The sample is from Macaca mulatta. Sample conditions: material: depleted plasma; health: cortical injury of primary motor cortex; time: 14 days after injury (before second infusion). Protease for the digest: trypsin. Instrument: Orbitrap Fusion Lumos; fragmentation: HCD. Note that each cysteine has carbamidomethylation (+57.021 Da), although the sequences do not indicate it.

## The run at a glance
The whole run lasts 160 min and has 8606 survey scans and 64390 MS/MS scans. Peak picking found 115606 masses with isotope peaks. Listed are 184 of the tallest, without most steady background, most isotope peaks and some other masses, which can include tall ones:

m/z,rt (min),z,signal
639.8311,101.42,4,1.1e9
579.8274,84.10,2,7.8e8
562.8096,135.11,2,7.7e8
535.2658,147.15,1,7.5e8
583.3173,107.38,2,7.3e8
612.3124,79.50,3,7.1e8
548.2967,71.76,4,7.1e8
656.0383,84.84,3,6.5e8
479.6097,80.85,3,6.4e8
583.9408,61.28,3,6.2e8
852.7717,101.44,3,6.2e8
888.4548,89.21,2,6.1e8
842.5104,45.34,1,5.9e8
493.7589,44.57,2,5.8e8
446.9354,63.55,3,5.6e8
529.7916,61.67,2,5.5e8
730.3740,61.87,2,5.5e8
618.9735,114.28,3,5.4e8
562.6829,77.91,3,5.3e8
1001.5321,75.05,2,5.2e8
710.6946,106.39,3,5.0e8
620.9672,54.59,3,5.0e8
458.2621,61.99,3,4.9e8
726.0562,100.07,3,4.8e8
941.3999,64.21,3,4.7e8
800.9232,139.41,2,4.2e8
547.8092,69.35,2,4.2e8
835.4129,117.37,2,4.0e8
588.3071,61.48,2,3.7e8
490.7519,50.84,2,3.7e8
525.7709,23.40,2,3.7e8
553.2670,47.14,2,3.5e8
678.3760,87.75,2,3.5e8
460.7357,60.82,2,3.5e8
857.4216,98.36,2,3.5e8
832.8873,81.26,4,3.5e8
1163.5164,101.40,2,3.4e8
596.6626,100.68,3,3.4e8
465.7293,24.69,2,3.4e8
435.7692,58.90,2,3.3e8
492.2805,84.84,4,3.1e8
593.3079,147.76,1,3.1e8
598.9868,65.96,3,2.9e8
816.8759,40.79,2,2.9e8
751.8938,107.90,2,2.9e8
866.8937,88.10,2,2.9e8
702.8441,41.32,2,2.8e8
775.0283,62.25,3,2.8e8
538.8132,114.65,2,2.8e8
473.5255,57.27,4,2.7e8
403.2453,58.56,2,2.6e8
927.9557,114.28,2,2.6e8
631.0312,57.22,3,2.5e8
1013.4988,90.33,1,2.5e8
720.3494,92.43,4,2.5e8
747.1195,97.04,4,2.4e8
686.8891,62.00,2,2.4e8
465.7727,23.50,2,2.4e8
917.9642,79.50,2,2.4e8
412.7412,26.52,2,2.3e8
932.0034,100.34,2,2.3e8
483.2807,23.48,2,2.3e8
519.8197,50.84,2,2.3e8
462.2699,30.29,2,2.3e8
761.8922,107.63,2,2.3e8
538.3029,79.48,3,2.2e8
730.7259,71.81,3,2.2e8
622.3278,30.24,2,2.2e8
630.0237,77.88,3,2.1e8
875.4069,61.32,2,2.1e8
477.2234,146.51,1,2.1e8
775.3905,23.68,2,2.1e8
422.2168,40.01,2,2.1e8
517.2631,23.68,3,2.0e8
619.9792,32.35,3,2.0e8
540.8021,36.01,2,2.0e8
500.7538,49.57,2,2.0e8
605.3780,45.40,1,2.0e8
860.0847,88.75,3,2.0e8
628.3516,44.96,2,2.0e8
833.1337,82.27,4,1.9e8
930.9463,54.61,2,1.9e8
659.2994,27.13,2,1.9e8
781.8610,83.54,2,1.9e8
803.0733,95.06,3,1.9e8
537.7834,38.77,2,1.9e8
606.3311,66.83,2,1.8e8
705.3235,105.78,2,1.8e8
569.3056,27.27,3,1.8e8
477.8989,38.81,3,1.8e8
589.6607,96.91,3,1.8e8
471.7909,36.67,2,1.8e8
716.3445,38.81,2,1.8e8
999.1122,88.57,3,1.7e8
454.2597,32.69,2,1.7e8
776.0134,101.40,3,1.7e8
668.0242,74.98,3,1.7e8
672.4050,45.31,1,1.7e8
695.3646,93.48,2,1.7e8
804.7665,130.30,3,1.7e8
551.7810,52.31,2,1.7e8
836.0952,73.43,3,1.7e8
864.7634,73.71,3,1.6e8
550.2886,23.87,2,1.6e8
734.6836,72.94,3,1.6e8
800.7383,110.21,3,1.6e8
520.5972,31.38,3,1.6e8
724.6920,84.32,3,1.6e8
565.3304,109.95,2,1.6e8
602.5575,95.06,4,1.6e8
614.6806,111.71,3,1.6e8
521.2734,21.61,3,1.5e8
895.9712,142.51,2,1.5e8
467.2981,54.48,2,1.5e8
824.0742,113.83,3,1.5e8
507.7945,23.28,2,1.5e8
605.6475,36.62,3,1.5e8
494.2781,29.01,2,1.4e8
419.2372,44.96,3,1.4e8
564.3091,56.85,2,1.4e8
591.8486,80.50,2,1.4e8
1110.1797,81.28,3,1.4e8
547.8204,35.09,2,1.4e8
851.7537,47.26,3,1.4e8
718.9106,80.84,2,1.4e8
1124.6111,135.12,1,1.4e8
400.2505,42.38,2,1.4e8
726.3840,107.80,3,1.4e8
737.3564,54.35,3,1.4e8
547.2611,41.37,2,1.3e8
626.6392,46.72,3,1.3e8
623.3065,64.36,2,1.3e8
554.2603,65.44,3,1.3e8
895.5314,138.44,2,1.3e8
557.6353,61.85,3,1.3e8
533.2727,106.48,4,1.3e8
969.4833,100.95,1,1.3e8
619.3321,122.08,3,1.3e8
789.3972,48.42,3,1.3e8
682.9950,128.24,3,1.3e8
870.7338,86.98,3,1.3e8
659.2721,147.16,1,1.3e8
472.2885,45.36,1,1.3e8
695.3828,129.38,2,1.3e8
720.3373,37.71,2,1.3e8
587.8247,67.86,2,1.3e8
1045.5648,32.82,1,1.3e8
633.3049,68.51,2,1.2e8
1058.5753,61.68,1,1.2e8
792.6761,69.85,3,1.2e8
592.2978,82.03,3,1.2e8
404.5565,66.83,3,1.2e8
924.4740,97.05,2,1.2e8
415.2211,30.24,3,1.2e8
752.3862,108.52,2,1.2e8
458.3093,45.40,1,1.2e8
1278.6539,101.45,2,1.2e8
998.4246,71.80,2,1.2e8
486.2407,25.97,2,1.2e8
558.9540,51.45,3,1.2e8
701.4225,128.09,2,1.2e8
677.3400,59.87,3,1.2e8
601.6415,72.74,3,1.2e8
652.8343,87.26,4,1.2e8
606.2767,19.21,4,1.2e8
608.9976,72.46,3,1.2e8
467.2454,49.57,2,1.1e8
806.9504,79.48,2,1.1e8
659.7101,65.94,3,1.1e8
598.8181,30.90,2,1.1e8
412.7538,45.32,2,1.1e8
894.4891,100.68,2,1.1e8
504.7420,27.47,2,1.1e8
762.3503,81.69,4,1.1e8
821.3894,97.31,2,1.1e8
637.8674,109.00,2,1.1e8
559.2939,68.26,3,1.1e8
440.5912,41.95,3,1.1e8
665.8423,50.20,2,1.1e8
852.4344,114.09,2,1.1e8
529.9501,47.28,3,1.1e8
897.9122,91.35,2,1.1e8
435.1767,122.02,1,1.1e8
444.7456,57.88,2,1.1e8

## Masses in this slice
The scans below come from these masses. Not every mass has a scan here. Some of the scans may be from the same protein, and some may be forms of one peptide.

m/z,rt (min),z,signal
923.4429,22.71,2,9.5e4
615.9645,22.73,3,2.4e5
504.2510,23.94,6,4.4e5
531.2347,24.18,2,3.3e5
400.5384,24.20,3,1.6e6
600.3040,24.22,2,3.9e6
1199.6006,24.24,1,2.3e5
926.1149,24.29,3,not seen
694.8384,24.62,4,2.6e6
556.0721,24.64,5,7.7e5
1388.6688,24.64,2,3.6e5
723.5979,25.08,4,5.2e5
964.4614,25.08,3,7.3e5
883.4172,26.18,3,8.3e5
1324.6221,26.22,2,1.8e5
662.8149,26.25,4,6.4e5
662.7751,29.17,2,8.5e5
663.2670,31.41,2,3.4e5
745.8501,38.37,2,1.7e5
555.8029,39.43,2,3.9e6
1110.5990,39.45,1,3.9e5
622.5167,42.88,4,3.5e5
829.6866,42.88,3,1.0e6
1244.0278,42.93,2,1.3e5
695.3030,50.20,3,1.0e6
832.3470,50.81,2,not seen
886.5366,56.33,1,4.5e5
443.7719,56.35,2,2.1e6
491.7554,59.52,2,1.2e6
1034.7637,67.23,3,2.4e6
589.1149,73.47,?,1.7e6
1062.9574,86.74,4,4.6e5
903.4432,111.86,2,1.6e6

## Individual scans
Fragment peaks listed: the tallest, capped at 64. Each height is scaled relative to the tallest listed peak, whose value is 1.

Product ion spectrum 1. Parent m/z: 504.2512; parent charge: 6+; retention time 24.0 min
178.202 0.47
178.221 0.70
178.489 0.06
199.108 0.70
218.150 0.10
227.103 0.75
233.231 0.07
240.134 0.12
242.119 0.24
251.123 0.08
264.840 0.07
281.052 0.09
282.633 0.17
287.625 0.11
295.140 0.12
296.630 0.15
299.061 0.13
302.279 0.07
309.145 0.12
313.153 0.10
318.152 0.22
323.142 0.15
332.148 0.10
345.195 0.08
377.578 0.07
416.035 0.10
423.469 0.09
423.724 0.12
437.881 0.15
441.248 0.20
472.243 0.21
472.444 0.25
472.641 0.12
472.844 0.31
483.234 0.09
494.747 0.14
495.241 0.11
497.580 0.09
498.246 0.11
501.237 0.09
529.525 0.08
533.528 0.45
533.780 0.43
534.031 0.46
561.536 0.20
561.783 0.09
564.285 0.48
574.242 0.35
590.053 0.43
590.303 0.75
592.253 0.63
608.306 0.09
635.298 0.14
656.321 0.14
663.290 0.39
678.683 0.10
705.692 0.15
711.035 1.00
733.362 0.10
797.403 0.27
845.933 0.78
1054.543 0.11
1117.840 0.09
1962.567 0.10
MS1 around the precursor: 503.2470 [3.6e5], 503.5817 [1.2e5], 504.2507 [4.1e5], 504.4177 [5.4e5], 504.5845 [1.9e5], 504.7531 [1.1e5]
Possible peptides:
#1 SRTCSAPEPSQKPPGKPCPGPAYEHRK with an M+1 precursor	90%
Protein: Properdin (CFP, F7CGG5)
Peak identities:
ion	m/z
y19(3+)	711.035
y15(2+)	845.933
b5	592.253
y15(3+)	564.285
b6	663.290
b5-H2O	574.242
y14(2+)	797.403
internal PSQK	441.248
b6-H2O(2+)	323.142
y11(3+)	437.881
b5(2+)	296.630
a6	635.298
y11(2+)	656.321
internal PSQ-H2O	295.140
b5-H2O(2+)	287.625
y9	1054.543
y18(3+)	678.683
b6(2+)	332.148
internal PSQ	313.153

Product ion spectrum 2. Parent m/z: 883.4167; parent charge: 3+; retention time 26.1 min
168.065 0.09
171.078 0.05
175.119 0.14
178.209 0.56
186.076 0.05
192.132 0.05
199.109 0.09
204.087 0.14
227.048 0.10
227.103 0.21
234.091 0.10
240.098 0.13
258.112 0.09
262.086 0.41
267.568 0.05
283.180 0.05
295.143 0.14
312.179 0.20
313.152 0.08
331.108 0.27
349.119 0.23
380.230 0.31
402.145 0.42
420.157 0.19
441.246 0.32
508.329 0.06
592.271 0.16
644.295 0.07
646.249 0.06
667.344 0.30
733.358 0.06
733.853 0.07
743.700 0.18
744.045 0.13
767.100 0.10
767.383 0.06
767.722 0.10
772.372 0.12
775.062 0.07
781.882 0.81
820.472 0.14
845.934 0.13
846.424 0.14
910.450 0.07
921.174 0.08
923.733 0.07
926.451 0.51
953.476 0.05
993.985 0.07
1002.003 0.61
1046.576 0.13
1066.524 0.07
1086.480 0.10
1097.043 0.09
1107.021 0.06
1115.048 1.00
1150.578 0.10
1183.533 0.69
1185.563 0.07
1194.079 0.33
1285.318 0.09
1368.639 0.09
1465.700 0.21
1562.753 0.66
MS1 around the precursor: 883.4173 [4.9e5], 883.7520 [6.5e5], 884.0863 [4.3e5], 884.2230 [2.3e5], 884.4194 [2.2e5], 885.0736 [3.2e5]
Possible peptides:
#1 TCSAPEPSQKPPGKPCPGPAYEHR	99%
Protein: Properdin (CFP, F7CGG5)
Peak identities:
ion	m/z
y20(2+)	1115.048
b15(2+)	781.882
b11	1183.533
b15	1562.753
y18(2+)	1002.003
y8	926.451
b4-H2O	402.145
b2	262.086
y22(2+)	1194.079
internal PSQK	441.246
internal KPPG	380.230
internal PEPSQK	667.344
b3-H2O	331.108
b3	349.119
b14	1465.700
internal PE	227.103
y2	312.179
b4	420.157
b11(2+)	592.271
y1	175.119
internal PSQ-H2O	295.143
y15(2+)	845.934
y6	772.372
a2	234.091
y21(3+) isotope	767.722
y21(2+)	1150.578
b10	1086.480
y12	1368.639
internal PE-CO	199.109
internal PSQ	313.152
y19(2+)	1066.524
y22-NH3(2+)	1185.563
b6	646.249
y21(3+)	767.383
b14(2+)	733.358
y17(2+)	953.476

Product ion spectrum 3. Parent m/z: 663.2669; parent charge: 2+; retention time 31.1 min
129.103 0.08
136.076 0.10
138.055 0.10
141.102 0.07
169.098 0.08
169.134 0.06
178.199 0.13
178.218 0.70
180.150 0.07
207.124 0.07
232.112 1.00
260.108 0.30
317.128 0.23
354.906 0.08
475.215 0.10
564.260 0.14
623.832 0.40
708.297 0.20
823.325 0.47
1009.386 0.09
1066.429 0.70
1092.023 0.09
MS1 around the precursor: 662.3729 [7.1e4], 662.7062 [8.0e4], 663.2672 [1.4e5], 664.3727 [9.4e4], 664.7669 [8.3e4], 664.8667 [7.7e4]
Possible peptides:
#1 CVGWN[Deamidated]GQCSEK	90%
Protein: Properdin (CFP, F7CGG5)
Peak identities:
ion	m/z
a2	232.112
y9	1066.429
y7	823.325
b2	260.108
b3	317.128
y6	708.297
y1-H2O	129.103

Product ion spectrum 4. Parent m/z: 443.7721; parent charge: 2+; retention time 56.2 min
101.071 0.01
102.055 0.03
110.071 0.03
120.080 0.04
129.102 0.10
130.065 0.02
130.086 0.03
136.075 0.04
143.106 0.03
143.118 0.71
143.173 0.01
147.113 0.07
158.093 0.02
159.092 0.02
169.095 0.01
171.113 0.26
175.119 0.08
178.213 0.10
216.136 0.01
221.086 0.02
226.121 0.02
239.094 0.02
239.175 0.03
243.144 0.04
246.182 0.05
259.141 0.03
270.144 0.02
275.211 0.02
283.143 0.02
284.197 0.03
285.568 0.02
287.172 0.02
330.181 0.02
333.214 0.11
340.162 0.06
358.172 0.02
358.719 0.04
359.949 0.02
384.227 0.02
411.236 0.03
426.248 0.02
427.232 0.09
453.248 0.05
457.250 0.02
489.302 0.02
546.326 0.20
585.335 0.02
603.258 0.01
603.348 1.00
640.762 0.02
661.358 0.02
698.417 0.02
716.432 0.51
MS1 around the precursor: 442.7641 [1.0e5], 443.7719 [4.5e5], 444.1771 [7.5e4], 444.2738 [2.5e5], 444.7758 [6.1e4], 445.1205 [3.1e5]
Possible peptides:
#1 GLLGGGVSVK	99%
Protein: Properdin (CFP, F7CGG5)
Peak identities:
ion	m/z
y7	603.348
a2	143.118
y8	716.432
b2	171.113
y6	546.326
y3	333.214
y1-H2O	129.102
y1	147.113
y2	246.182
y8(2+)	358.719
y1-NH3	130.086
b3	284.197
y5	489.302
y7-H2O	585.335
y8-H2O	698.417

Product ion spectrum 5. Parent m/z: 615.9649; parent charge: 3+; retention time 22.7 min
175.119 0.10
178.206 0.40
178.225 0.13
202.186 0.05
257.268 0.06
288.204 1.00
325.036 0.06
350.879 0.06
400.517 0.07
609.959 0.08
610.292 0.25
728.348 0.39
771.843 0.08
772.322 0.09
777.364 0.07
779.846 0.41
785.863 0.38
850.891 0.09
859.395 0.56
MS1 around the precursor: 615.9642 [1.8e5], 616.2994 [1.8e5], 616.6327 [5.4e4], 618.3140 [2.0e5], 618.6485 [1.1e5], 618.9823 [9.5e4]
Possible peptides:
#1 KFDGHRCTGQQQDIR	90%
Protein: Properdin (CFP, F7CGG5)
Peak identities:
ion	m/z
y2	288.204
y14(2+)	859.395
b13(2+)	779.846
y12(2+)	728.348
y13(2+)	785.863
p-NH3(3+)	610.292
y1	175.119
y14-NH3(2+)	850.891
p-H2O(3+)	609.959

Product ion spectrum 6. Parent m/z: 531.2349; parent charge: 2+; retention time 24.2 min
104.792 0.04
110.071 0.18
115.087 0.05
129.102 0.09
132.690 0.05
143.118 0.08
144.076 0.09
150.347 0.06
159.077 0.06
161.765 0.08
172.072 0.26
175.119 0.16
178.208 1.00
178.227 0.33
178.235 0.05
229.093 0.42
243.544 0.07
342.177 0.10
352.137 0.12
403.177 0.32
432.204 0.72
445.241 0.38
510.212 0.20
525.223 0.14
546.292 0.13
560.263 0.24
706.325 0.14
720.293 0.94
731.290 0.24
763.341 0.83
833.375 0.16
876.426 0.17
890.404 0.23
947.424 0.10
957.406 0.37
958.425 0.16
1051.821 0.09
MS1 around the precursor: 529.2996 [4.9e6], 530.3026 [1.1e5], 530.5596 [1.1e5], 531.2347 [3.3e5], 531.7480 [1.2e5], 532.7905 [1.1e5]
Possible peptides:
#1 NGGLCQPCR	99%
Protein: Properdin (CFP, F7CGG5)
Peak identities:
ion	m/z
y5	720.293
y3	432.204
b3	229.093
b2	172.072
y4	560.263
y7	890.404
y6	833.375
y1	175.119
y5-NH3(2+)	352.137
y8	947.424
b4	342.177
a2	144.076

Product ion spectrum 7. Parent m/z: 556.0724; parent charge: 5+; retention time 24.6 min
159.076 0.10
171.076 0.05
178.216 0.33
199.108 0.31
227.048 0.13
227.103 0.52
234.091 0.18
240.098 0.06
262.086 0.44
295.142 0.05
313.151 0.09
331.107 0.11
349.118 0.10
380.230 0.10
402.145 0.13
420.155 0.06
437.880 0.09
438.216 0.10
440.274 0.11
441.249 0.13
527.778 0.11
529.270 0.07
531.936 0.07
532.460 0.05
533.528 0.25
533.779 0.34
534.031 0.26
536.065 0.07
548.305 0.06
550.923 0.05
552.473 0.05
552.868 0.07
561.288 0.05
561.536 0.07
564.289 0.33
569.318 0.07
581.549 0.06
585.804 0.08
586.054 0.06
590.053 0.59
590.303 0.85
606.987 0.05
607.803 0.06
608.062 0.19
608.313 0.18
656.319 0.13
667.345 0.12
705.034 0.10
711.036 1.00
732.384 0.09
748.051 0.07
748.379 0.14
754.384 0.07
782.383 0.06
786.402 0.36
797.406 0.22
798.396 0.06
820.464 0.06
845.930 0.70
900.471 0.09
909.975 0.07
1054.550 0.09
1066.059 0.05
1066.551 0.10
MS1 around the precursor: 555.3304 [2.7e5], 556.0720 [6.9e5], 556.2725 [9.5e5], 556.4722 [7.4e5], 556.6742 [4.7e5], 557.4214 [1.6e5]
Compared with scan 2, this peptide measures about 128.10 Da heavier. The peaks in common include scan 2's b2, b3 and b4. Shifted by that mass, divided by the ion's charge: that scan's y2 to 440.274 (y3 here), y6 to 900.471 (y7 here), y8 to 1054.550 (y9 here), y15(2+) to 909.975 (y16(2+) here), y18(2+) to 1066.059 (y19(2+) here).
Possible peptides:
#1 TCSAPEPSQKPPGKPCPGPAYEHRK	99%
Protein: Properdin (CFP, F7CGG5)
Peak identities:
ion	m/z
y19(3+)	711.036
y15(2+)	845.930
internal PE	227.103
b2	262.086
y21(3+)	786.402
y15(3+)	564.289
internal PE-CO	199.108
y14(2+)	797.406
a2	234.091
internal PSQK	441.249
y11(2+)	656.319
b4-H2O	402.145
internal PEPSQK	667.345
y9(2+)	527.778
b3-H2O	331.107
y3	440.274
y11(3+) isotope	438.216
internal KPPG	380.230
b3	349.118
internal SA	159.076
y11(3+)	437.880
y5	732.384
y7	900.471
internal PSQ	313.151
y9	1054.550
y14(3+)	531.936
y4	569.318
y16(2+)	909.975
b4	420.155
y19(2+)	1066.059
p-H2O(5+)	552.473
internal PSQ-H2O	295.142
y16(3+)	606.987

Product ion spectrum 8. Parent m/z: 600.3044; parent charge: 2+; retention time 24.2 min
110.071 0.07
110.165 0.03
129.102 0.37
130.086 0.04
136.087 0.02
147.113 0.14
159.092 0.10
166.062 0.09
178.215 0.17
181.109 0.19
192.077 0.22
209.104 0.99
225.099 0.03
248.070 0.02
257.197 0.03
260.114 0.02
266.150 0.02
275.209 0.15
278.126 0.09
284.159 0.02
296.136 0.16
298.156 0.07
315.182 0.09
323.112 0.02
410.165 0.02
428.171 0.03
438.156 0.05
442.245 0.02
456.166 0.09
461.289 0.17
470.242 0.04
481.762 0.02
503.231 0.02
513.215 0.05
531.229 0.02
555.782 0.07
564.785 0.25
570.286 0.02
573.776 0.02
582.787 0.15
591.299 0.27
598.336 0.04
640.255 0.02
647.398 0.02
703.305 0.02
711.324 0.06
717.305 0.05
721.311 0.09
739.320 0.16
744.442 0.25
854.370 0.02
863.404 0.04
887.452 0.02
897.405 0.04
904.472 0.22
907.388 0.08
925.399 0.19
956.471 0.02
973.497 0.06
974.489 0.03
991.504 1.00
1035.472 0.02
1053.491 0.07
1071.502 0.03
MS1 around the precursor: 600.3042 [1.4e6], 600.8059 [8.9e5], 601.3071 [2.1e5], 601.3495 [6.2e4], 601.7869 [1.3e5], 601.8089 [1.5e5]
Possible peptides:
#1 AHSCPSVWKK	99%
Protein: Vitamin K-dependent protein S (PROS1, Q28520)
Peak identities:
ion	m/z
y8	991.504
b2	209.104
y1-H2O	129.102
p-H2O(2+)	591.299
y9(2+)	564.785
y6	744.442
y7	904.472
a2	181.109
b8	925.399
y3	461.289
b3	296.136
b7	739.320
y2	275.209
y1	147.113
imm. W	159.092
b7-H2O	721.311
b4	456.166
b3-H2O	278.126
internal WK	315.182
b8-H2O	907.388
y9-H2O(2+)	555.782
b9	1053.491
imm. H	110.071
a7	711.324
y8-H2O	973.497
b4-H2O	438.156
a8	897.405
internal PSVWK	598.336
y1-NH3	130.086
internal PSVW	470.242
internal HS	225.099
a4	428.171
y2-H2O	257.197
y7-NH3	887.452
b6	640.255
internal PSV-H2O	266.150
internal SC	248.070
internal PSV	284.159

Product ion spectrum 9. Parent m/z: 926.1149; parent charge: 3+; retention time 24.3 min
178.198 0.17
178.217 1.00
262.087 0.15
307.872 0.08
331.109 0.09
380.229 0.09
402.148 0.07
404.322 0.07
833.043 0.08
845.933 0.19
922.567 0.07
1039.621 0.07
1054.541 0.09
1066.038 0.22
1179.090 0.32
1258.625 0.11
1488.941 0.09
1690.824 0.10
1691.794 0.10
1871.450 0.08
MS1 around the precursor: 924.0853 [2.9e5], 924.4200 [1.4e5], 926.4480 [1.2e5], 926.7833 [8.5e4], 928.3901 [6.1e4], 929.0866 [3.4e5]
Same neutral mass as scan 7, in a different charge state and at about the same time. Recurring here: scan 7's b2, y9, y15(2+) and y19(2+).
Possible peptides:
#1 TCSAPEPSQKPPGKPCPGPAYEHRK	60%
Protein: Properdin (CFP, F7CGG5), if the peptide is right
Peak identities:
ion	m/z
y21(2+)	1179.090
y19(2+)	1066.038
y15(2+)	845.933
b2	262.087
y15	1690.824
b3-H2O	331.109
y9	1054.541
internal KPPG	380.229
b4-H2O	402.148

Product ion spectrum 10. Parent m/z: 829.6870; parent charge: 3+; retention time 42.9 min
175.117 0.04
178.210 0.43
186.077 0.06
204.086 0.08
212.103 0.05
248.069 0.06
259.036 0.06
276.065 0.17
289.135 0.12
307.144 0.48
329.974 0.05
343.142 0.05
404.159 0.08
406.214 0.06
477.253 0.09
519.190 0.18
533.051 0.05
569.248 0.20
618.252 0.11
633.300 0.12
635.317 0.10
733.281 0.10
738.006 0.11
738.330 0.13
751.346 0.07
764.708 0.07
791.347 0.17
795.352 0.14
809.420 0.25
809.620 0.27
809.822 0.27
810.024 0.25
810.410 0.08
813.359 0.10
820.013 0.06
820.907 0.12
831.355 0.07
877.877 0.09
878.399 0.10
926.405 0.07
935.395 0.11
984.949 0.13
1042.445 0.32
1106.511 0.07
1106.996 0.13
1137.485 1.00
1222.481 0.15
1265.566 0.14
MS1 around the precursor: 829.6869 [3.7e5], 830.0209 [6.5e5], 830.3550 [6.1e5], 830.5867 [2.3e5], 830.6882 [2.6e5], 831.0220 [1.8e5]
Possible peptides:
#1 DCKDVDECSLKPNMCGTAVCK	99%
Protein: Vitamin K-dependent protein S (PROS1, Q28520)
Peak identities:
ion	m/z
y10	1137.485
y2	307.144
y18(2+)	1042.445
y10(2+)	569.248
b4	519.190
y20(3+)	791.347
b2	276.065
b10	1222.481
y11	1265.566
y7	795.352
y17(2+)	984.949
y2-H2O	289.135
y11(2+)	633.300
y16(2+)	935.395
b5	618.252
y19(3+)	738.006
b6	733.281
y14(2+)	813.359
y6	635.317
y4	477.253
y15(2+)	877.877
b3	404.159
y8	926.405
y19(2+)	1106.511
a2	248.069
y3	406.214
internal PN	212.103
internal PNM	343.142

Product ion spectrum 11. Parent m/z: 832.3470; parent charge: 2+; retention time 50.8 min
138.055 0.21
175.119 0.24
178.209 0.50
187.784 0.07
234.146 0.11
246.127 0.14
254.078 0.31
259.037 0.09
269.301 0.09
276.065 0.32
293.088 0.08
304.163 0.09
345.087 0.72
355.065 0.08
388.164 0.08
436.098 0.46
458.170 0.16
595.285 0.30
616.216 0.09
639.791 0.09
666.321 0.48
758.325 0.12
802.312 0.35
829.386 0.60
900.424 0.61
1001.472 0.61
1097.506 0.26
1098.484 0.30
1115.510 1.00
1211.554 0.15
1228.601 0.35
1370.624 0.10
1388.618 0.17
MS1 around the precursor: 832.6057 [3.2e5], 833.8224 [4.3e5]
Possible peptides:
#1 DCCLNTAYAYQER	99%
Protein: Properdin (CFP, F7CGG5)
Peak identities:
ion	m/z
y9	1115.510
y7	900.424
y8	1001.472
y6	829.386
y5	666.321
b3	436.098
y10	1228.601
b2	276.065
y4	595.285
y9-NH3	1098.484
y9-H2O	1097.506
y1	175.119
y11	1388.618
y11-H2O	1370.624
y2	304.163
internal CLN	388.164

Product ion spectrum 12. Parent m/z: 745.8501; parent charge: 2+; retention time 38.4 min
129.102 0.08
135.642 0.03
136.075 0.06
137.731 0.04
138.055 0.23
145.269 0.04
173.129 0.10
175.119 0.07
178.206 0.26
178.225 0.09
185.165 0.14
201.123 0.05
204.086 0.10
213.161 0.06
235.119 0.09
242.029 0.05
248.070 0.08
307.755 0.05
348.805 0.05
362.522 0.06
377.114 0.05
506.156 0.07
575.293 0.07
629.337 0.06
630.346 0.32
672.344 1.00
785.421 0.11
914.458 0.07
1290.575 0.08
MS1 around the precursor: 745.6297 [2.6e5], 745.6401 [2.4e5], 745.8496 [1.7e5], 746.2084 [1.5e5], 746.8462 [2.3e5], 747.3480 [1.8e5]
Possible peptides:
#1 SISCEEIPGQQSR	99%
Protein: Properdin (CFP, F7CGG5)
Peak identities:
ion	m/z
y6	672.344
y7	785.421
a2	173.129
y11	1290.575
internal SC	248.070
internal SCEE	506.156
y1	175.119
y8	914.458
y5	575.293
internal SCE	377.114
b2	201.123

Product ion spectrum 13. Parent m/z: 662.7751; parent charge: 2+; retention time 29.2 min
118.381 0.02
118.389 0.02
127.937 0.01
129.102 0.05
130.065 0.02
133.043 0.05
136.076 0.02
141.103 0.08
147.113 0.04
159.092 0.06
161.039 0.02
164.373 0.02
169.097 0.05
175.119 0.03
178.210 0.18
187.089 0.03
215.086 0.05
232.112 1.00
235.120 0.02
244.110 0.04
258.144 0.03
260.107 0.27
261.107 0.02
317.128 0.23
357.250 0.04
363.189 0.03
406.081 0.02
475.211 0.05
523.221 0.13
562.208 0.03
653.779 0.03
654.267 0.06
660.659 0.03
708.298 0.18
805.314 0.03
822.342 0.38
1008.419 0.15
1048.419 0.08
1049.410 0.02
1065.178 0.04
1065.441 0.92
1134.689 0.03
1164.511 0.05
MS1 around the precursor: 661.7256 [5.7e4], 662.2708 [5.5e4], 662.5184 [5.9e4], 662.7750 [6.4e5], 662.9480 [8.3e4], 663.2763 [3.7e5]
Compared with scan 3, the neutral mass is about 0.98 Da lighter. Shared peaks include scan 3's b2, b3 and y6. Moved by the same mass: that scan's y7 to 822.342, y9 to 1065.441.
Possible peptides:
#1 CVGWNGQCSEK	99%
Protein: Properdin (CFP, F7CGG5)
Peak identities:
ion	m/z
a2	232.112
y9	1065.441
y7	822.342
b2	260.107
b3	317.128
y6	708.298
y8	1008.419
y4	523.221
y9-NH3	1048.419
imm. W	159.092
p-NH3(2+)	654.267
a1	133.043
y1-H2O	129.102
y10	1164.511
y1	147.113
internal GW	244.110
p-H2O(2+)	653.779
y3	363.189
y7-NH3	805.314
y2-H2O	258.144
b9	1049.410

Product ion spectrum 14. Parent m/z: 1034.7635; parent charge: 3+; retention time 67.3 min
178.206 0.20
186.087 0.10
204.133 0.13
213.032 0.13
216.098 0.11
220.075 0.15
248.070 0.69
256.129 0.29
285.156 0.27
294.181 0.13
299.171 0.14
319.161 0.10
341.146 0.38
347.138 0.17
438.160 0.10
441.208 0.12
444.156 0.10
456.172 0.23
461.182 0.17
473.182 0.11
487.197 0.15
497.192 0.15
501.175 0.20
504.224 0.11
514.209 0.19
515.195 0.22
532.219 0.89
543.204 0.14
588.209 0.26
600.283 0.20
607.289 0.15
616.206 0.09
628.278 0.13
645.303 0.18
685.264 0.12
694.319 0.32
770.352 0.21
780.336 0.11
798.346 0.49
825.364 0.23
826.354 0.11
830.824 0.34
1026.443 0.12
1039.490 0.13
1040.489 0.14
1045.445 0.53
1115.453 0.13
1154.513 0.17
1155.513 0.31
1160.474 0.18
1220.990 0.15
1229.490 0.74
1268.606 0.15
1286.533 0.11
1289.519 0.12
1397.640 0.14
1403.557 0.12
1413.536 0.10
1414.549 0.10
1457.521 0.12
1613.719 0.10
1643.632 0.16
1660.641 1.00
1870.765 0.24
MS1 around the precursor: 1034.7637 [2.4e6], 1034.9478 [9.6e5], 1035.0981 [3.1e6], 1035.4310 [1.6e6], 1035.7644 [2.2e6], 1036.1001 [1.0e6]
Possible peptides:
#1 SCVNAIPDQCSPLPCNEDGYMSCKDGK	99%
Protein: Vitamin K-dependent protein S (PROS1, Q28520)
Peak identities:
ion	m/z
y14	1660.641
b5	532.219
y21(2+)	1229.490
b2	248.070
y9	1045.445
internal PDQ	341.146
y14(2+)	830.824
y6	694.319
internal VNA	285.156
internal PDQCS	588.209
y16	1870.765
y7	825.364
b5-NH3	515.195
internal PDQC	501.175
b5-H2O	514.209
b6	645.303
y10	1160.474
b3	347.138
b4	461.182
y14-NH3	1643.632
a2	220.075
y5	607.289
y21-NH3(2+)	1220.990
internal NAI	299.171
y2	204.133
b6-NH3	628.278
y12	1403.557
internal PDQCSP	685.264
y11	1289.519
a5	504.224
internal QCSP	473.182
y3	319.161
internal NA	186.087
b4-NH3	444.156
internal PCNED	616.206

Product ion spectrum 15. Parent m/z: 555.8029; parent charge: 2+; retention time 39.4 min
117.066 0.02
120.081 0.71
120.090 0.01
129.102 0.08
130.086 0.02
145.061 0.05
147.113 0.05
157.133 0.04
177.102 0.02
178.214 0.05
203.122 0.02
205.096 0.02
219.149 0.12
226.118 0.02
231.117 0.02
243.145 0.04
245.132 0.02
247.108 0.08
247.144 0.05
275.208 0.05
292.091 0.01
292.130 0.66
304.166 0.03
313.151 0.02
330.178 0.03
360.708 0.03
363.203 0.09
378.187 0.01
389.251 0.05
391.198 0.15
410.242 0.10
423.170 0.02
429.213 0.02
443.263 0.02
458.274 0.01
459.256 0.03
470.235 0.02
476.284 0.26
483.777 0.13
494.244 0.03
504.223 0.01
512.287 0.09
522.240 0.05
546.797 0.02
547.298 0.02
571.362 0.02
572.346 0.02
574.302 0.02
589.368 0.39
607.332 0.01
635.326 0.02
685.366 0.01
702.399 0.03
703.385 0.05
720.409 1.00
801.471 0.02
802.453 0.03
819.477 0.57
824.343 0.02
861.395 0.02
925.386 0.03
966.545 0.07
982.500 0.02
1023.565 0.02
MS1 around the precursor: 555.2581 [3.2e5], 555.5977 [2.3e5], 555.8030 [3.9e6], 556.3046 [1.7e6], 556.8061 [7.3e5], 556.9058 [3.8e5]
Possible peptides:
#1 SGFVMLSNKK	99%
Protein: Vitamin K-dependent protein S (PROS1, Q28520)
Peak identities:
ion	m/z
y6	720.409
imm. F	120.081
b3	292.130
y7	819.477
y5	589.368
y4	476.284
b4	391.198
y8(2+)	483.777
internal FV-CO	219.149
y7(2+)	410.242
a4	363.203
y9(2+)	512.287
y1-H2O	129.102
y8	966.545
internal FV	247.144
y2	275.208
y6-NH3	703.385
y1	147.113
y3	389.251
b5	522.240
b2	145.061
internal NK	243.145
y6-H2O	702.399
y6(2+)	360.708
y4-NH3	459.256
internal GFV	304.166
internal SNK	330.178
a5	494.244
y7-NH3	802.453
internal VM-CO	203.122
internal VM	231.117
y5-H2O	571.362
b6	635.326
y1-NH3	130.086
a2	117.066
internal LSNK	443.263
internal GF-CO	177.102
p-H2O(2+)	546.797
y5-NH3	572.346
internal ML	245.132
y7-H2O	801.471
y9	1023.565
internal GF	205.096
a6	607.332
y4-H2O	458.274
internal FVM	378.187

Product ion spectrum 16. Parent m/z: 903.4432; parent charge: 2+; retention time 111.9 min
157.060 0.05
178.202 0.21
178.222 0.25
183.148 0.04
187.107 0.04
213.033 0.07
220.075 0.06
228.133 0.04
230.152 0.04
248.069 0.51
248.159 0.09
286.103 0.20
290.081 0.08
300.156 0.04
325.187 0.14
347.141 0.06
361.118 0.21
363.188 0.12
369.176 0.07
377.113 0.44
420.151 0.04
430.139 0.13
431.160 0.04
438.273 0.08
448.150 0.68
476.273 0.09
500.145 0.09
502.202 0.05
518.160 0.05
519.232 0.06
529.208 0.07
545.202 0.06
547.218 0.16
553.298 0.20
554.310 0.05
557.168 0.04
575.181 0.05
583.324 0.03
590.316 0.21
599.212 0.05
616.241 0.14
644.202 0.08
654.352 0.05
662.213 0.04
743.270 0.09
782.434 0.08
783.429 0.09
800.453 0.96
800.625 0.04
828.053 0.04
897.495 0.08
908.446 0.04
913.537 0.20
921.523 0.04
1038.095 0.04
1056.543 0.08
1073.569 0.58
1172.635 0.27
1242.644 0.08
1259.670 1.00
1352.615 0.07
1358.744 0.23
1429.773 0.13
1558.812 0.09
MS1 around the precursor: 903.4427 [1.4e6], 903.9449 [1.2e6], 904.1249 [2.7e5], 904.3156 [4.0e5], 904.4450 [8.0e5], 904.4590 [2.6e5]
Possible peptides:
#1 SCEAVSVCLPLNLDTK	99%
Protein: Vitamin K-dependent protein S (PROS1, Q28520)
Peak identities:
ion	m/z
y11	1259.670
y7	800.453
b4	448.150
y9	1073.569
b2	248.069
b3	377.113
y10	1172.635
y12	1358.744
internal CEA	361.118
y5	590.316
y8	913.537
internal PLNLD	553.298
b5	547.218
internal PLN	325.187
b6-H2O	616.241
b4-H2O	430.139
y13	1429.773
y3	363.188
y7-NH3	783.429
y2	248.159
y14	1558.812
y4	476.273
y7-H2O	782.434
internal LPLN	438.273
internal CE	290.081
y11-NH3	1242.644
y9-NH3	1056.543
b5-H2O	529.208
internal SVC	347.141
a2	220.075
internal EAV	300.156
internal VS	187.107
y2-H2O	230.152
internal LN	228.133

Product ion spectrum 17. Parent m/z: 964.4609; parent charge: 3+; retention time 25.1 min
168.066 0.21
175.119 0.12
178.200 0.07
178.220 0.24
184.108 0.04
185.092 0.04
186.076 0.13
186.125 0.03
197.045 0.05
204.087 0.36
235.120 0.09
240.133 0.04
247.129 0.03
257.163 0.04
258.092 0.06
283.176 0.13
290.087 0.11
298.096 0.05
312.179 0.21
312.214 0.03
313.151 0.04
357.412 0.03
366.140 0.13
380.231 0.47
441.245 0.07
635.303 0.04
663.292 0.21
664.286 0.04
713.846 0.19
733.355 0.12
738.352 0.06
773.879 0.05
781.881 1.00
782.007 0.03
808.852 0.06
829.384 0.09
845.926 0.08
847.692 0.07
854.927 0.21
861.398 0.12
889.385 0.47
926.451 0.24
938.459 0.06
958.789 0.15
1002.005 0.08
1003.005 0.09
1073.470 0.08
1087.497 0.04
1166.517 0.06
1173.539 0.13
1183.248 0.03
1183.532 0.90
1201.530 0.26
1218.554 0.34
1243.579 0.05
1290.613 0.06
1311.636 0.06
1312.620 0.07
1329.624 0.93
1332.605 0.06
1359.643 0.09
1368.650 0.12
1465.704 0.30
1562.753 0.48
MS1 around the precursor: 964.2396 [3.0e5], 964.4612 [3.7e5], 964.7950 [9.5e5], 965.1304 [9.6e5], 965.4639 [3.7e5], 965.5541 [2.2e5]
Against scan 2, the neutral mass is about 243.13 Da heavier. Recurring here: that scan's y1, y2, y8, y12, y15(2+) and y18(2+). Shifted by that mass, divided by the ion's charge: scan 2's b4 to 663.292 (b6 here), b6 to 889.385 (b8 here), b10 to 1329.624 (b12 here), b11(2+) to 713.846 (b13(2+) here), b14(2+) to 854.927 (b16(2+) here).
Possible peptides:
#1 SRTCSAPEPSQKPPGKPCPGPAYEHR	99%
Protein: Properdin (CFP, F7CGG5)
Peak identities:
ion	m/z
y14(2+)	781.881
b12	1329.624
y10	1183.532
y14	1562.753
b8	889.385
internal KPPG	380.231
y13	1465.704
b11	1201.530
y8	926.451
b16(2+)	854.927
y2	312.179
b6	663.292
b13(2+)	713.846
p-NH3(3+)	958.789
a11	1173.539
internal PGK	283.176
y1	175.119
y13(2+)	733.355
y12	1368.650
y18(2+)	1002.005
y15(2+)	845.926
b10	1073.470
internal PSQK	441.245
internal PC	258.092
b24(2+)	1290.613
y11	1311.636
y10-NH3	1166.517
internal QK	257.163
internal PSQ	313.151
internal PS	185.092
internal GK	186.125

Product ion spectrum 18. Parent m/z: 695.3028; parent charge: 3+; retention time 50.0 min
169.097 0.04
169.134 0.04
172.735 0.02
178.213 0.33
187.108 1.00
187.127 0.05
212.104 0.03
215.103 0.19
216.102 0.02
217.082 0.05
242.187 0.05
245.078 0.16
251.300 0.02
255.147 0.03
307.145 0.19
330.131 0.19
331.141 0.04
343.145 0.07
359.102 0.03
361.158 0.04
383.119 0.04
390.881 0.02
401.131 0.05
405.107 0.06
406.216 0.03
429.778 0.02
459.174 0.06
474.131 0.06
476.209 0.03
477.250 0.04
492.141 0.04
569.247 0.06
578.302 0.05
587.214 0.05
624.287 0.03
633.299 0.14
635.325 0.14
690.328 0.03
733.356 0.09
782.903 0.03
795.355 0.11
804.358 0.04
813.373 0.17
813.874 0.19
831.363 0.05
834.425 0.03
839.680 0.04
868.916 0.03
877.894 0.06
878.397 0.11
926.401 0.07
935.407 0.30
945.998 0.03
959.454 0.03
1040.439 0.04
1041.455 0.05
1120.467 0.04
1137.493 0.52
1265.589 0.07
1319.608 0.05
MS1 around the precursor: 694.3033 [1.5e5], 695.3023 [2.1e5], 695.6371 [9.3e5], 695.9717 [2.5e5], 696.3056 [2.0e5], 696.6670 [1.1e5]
Compared with scan 10, this peptide measures about 403.15 Da lighter. The peaks in common include scan 10's y8, y10, y10(2+), y11, y11(2+), y14(2+), y15(2+) and y16(2+). Moved by the same mass: scan 10's b5 to 215.103 (b2 here), b6 to 330.131 (b3 here).
Possible peptides:
#1 DVDECSLKPNMCGTAVCK	99%
Protein: Vitamin K-dependent protein S (PROS1, Q28520)
Peak identities:
ion	m/z
a2	187.108
y10	1137.493
y16(2+)	935.407
y14(2+) isotope	813.874
y2	307.145
b3	330.131
b2	215.103
y14(2+)	813.373
internal DE	245.078
y6	635.325
y11(2+)	633.299
y15(2+) isotope	878.397
y7	795.355
y13(2+)	733.356
y11	1265.589
y8	926.401
internal PNM	343.145
y10(2+)	569.247
b4	459.174
y15(2+)	877.894
internal LK	242.187
y5	578.302
internal DE-CO	217.082
internal CSL	361.158
internal DECS	492.141
y4	477.250
y10-NH3	1120.467
y9	1040.439
y14-H2O(2+)	804.358
y3	406.216
y11-H2O(2+)	624.287
internal PN	212.104

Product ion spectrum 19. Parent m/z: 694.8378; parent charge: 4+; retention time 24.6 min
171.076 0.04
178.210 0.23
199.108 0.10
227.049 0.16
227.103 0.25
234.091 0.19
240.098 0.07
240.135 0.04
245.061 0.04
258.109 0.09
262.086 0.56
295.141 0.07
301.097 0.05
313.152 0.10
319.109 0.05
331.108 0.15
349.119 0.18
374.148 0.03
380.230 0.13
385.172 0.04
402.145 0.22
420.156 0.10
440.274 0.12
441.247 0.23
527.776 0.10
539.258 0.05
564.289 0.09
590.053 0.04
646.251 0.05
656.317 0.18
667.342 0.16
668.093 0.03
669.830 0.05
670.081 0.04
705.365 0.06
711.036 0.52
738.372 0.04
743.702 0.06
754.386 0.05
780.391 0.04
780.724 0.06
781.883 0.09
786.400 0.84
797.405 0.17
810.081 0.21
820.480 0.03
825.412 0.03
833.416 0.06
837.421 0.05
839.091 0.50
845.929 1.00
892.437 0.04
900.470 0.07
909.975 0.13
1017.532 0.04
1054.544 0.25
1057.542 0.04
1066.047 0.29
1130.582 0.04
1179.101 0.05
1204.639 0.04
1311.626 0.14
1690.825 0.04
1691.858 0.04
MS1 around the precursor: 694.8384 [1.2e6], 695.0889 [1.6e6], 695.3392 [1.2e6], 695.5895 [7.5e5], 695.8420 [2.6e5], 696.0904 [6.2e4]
Same neutral mass as scan 7, in a different charge state and at about the same time. The peaks in common include scan 7's y11(2+), y14(2+), y15(2+), y15(3+), y16(2+), y19(2+), y19(3+) and y21(3+).
Possible peptides:
#1 TCSAPEPSQKPPGKPCPGPAYEHRK	99%
Protein: Properdin (CFP, F7CGG5)
Peak identities:
ion	m/z
y15(2+)	845.929
y21(3+)	786.400
b2	262.086
y19(3+)	711.036
y23(3+)	839.091
y19(2+)	1066.047
internal PE	227.103
y9	1054.544
internal PSQK	441.247
b4-H2O	402.145
y22(3+)	810.081
a2	234.091
b3	349.119
y11(2+)	656.317
y14(2+)	797.405
internal PEPSQK	667.342
b3-H2O	331.108
y11	1311.626
internal KPPG	380.230
y16(2+)	909.975
y3	440.274
y9(2+)	527.776
internal PE-CO	199.108
b4	420.156
internal PSQ	313.152
y15(3+)	564.289
b15(2+)	781.883
internal PSQ-H2O	295.141
y7	900.470
internal CSA	319.109
internal CSA-H2O	301.097
y15-NH3(2+)	837.421
b6	646.251
y21(2+)	1179.101
y18(2+)	1017.532
y24(3+)	892.437
internal SAPE	385.172
y19-NH3(2+)	1057.542

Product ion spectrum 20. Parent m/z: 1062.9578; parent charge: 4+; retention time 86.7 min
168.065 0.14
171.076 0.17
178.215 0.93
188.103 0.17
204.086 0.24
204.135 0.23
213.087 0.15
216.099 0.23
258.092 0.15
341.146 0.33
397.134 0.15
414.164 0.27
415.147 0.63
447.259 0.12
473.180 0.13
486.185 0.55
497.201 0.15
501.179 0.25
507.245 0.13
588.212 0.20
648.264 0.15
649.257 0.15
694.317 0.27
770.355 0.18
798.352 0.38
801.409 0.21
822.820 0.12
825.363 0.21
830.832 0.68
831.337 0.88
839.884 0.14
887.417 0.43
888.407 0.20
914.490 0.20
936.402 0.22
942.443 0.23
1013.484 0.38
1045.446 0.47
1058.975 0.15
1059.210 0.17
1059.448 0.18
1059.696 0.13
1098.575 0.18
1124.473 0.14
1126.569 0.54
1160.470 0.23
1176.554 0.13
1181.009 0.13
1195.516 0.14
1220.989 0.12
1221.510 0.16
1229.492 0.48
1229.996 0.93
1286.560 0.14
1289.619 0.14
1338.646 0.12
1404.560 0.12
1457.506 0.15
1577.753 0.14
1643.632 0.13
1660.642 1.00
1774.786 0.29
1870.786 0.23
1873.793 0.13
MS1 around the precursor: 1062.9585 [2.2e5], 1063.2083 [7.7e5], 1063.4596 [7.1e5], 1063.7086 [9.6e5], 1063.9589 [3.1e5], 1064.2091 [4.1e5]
Relative to scan 14, the neutral mass is about 1146.53 Da heavier. Recurring here: that scan's y6, y7, y9, y10, y14, y14(2+), y16 and y21(2+).
Possible peptides:
#1 QSTDAYPDLRSCVNAIPDQCSPLPCNEDGYMSCKDGK	90%
Protein: Vitamin K-dependent protein S (PROS1, Q28520)
Peak identities:
ion	m/z
y14	1660.642
y21(2+) isotope	1229.996
y14(2+) isotope	831.337
y14(2+)	830.832
b4-NH3	415.147
b5-NH3	486.185
y21(2+)	1229.492
y9	1045.446
b16-H2O(2+)	887.417
internal PDQ	341.146
b16-NH3	1774.786
y6	694.317
b4-H2O	414.164
internal PDQC	501.179
y10	1160.470
y16	1870.786
b2	216.099
y2	204.135
y7	825.363
internal PDQCS	588.212
a2	188.103
b6-NH3	649.257
internal PD	213.087
internal PC	258.092
b6-H2O	648.264
b15(2+)	839.884
y29(3+)	1124.473
b23-NH3(2+)	1286.560
b21-H2O(2+)	1181.009
y14-NH3	1643.632
internal QCSP	473.180
y32(2+)	1873.793
y21-NH3(2+)	1220.989
y4	447.259

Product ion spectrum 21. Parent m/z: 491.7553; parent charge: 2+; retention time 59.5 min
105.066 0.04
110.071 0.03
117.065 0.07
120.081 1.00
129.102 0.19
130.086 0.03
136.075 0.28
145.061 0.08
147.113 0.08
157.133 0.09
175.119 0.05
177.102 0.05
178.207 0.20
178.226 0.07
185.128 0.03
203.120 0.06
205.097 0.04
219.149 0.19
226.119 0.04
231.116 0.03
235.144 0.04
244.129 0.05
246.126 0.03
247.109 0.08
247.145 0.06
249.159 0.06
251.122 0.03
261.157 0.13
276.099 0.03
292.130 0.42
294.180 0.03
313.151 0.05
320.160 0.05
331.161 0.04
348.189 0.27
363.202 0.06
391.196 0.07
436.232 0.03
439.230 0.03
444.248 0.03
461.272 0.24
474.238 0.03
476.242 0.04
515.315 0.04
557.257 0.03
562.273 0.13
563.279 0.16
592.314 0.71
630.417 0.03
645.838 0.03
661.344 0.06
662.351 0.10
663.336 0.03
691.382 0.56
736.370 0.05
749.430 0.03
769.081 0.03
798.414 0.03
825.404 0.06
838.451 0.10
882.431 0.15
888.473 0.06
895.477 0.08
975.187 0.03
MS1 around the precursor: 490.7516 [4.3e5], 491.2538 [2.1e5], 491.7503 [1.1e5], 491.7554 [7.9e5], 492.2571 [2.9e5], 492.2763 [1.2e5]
Compared with scan 15, the neutral mass is about 128.10 Da lighter. Shared peaks include that scan's b2, b3, b4 and y1. Shifted by that mass: that scan's y3 to 261.157 (y2 here), y4 to 348.189 (y3 here), y5 to 461.272 (y4 here), y6 to 592.314 (y5 here), y7 to 691.382 (y6 here).
Possible peptides:
#1 SGFVMLSNK	99%
Protein: Vitamin K-dependent protein S (PROS1, Q28520)
Peak identities:
ion	m/z
imm. F	120.081
y5	592.314
y6	691.382
b3	292.130
y3	348.189
y4	461.272
y1-H2O	129.102
internal FV-CO	219.149
y2	261.157
y7	838.451
y1	147.113
b2	145.061
y8	895.477
a2	117.065
b4	391.196
internal FV	247.145
a4	363.202
internal VM-CO	203.120
internal GF-CO	177.102
y2-NH3	244.129
y3-NH3	331.161
internal GF	205.097
y1-NH3	130.086
internal VM	231.116
y8-H2O(2+)	439.230
y4-NH3	444.248

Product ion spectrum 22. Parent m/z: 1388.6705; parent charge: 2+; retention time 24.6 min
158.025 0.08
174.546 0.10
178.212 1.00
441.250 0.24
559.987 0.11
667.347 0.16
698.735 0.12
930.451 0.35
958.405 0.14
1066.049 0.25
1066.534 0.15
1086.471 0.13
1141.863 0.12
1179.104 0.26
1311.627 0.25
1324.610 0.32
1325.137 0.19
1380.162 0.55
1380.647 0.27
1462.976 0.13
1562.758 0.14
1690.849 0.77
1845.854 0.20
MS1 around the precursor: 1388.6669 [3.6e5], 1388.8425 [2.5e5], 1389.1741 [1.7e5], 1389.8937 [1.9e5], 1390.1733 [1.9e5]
The same neutral mass as scan 19, in a different charge state and at about the same time. Recurring here: that scan's y11, y19(2+) and y21(2+).
Possible peptides:
#1 TCSAPEPSQKPPGKPCPGPAYEHRK	90%
Protein: Properdin (CFP, F7CGG5)
Peak identities:
ion	m/z
y15	1690.849
p-NH3(2+)	1380.162
y21(2+)	1179.104
y11	1311.627
y19(2+)	1066.049
b15	1562.758
b9	958.405
b10	1086.471

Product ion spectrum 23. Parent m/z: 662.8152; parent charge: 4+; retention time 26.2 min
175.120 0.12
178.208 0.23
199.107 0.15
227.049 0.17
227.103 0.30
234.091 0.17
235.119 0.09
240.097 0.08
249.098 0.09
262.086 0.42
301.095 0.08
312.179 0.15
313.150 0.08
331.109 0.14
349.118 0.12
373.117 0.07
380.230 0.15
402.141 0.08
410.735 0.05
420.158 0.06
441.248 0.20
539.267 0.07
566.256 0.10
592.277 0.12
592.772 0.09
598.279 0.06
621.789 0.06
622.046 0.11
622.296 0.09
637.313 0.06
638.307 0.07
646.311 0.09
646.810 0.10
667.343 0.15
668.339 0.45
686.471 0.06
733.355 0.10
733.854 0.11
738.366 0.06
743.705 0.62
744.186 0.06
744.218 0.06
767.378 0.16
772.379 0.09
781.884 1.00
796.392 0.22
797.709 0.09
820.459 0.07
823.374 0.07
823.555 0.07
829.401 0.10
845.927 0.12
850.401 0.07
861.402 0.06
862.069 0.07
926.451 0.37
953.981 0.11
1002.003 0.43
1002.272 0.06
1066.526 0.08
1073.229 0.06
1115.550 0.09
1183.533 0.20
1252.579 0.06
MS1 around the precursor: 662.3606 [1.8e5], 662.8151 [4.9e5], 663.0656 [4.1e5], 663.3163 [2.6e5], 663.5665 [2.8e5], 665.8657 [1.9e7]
The same neutral mass as scan 2, at another charge and at about the same time. Recurring here: scan 2's y1, y2, y6, y8, y15(2+), y18(2+), y19(2+) and y21(3+).
Possible peptides:
#1 TCSAPEPSQKPPGKPCPGPAYEHR	99%
Protein: Properdin (CFP, F7CGG5)
Peak identities:
ion	m/z
b15(2+)	781.884
y20(3+)	743.705
y18(3+)	668.339
y18(2+)	1002.003
b2	262.086
y8	926.451
internal PE	227.103
y22(3+)	796.392
b11	1183.533
internal PSQK	441.248
a2	234.091
y21(3+)	767.378
internal PEPSQK	667.343
y2	312.179
internal KPPG	380.230
internal PE-CO	199.107
b3-H2O	331.109
b3	349.118
y15(2+)	845.927
b11(2+)	592.277
y1	175.120
b14(2+) isotope	733.854
y7	829.401
b14(2+)	733.355
y6	772.379
internal PSQ	313.150
b4-H2O	402.141
y19(2+)	1066.526
b4	420.158
internal PPGKPC	637.313

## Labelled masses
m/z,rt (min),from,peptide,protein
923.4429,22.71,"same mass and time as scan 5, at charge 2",KFDGHRCTGQQQDIR,CFP
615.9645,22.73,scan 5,KFDGHRCTGQQQDIR,CFP
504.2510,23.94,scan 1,SRTCSAPEPSQKPPGKPCPGPAYEHRK with an M+1 precursor,CFP
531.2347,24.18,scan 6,NGGLCQPCR,CFP
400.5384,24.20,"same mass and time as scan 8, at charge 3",AHSCPSVWKK,PROS1
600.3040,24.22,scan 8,AHSCPSVWKK,PROS1
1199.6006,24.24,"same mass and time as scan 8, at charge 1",AHSCPSVWKK,PROS1
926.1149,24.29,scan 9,TCSAPEPSQKPPGKPCPGPAYEHRK (uncertain),"CFP, if the peptide is right"
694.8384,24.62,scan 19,TCSAPEPSQKPPGKPCPGPAYEHRK,CFP
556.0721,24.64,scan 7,TCSAPEPSQKPPGKPCPGPAYEHRK,CFP
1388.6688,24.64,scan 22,TCSAPEPSQKPPGKPCPGPAYEHRK,CFP
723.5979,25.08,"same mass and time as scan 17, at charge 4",SRTCSAPEPSQKPPGKPCPGPAYEHR,CFP
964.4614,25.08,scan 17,SRTCSAPEPSQKPPGKPCPGPAYEHR,CFP
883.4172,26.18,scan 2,TCSAPEPSQKPPGKPCPGPAYEHR,CFP
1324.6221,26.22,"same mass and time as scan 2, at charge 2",TCSAPEPSQKPPGKPCPGPAYEHR,CFP
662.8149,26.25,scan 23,TCSAPEPSQKPPGKPCPGPAYEHR,CFP
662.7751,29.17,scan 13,CVGWNGQCSEK,CFP
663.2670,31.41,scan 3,CVGWN[Deamidated]GQCSEK,CFP
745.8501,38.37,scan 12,SISCEEIPGQQSR,CFP
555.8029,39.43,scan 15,SGFVMLSNKK,PROS1
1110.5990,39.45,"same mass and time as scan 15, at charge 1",SGFVMLSNKK,PROS1
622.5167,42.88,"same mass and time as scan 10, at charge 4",DCKDVDECSLKPNMCGTAVCK,PROS1
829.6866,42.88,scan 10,DCKDVDECSLKPNMCGTAVCK,PROS1
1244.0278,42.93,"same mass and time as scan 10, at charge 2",DCKDVDECSLKPNMCGTAVCK,PROS1
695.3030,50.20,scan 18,DVDECSLKPNMCGTAVCK,PROS1
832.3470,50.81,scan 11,DCCLNTAYAYQER,CFP
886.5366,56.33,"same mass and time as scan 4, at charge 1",GLLGGGVSVK,CFP
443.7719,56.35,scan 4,GLLGGGVSVK,CFP
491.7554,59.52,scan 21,SGFVMLSNK,PROS1
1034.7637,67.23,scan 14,SCVNAIPDQCSPLPCNEDGYMSCKDGK,PROS1
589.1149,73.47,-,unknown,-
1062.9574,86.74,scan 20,QSTDAYPDLRSCVNAIPDQCSPLPCNEDGYMSCKDGK,PROS1
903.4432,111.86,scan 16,SCEAVSVCLPLNLDTK,PROS1

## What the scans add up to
- Scans 1, 2, 3, 4, 5, 6, 7, 11, 12, 13, 17, 19, 22 and 23: 10 peptides of Properdin (CFP, F7CGG5). These scans cover residues 45-76, 104-114, 221-247, 334-346 and 354-368 of its 469 residues. Scan 9 may belong here too.
- Scans 8, 10, 14, 15, 16, 18, 20 and 21: 8 peptides of Vitamin K-dependent protein S (PROS1, Q28520). These scans cover residues 75-111, 161-191, 254-269 and 636-645 of its 649 residues.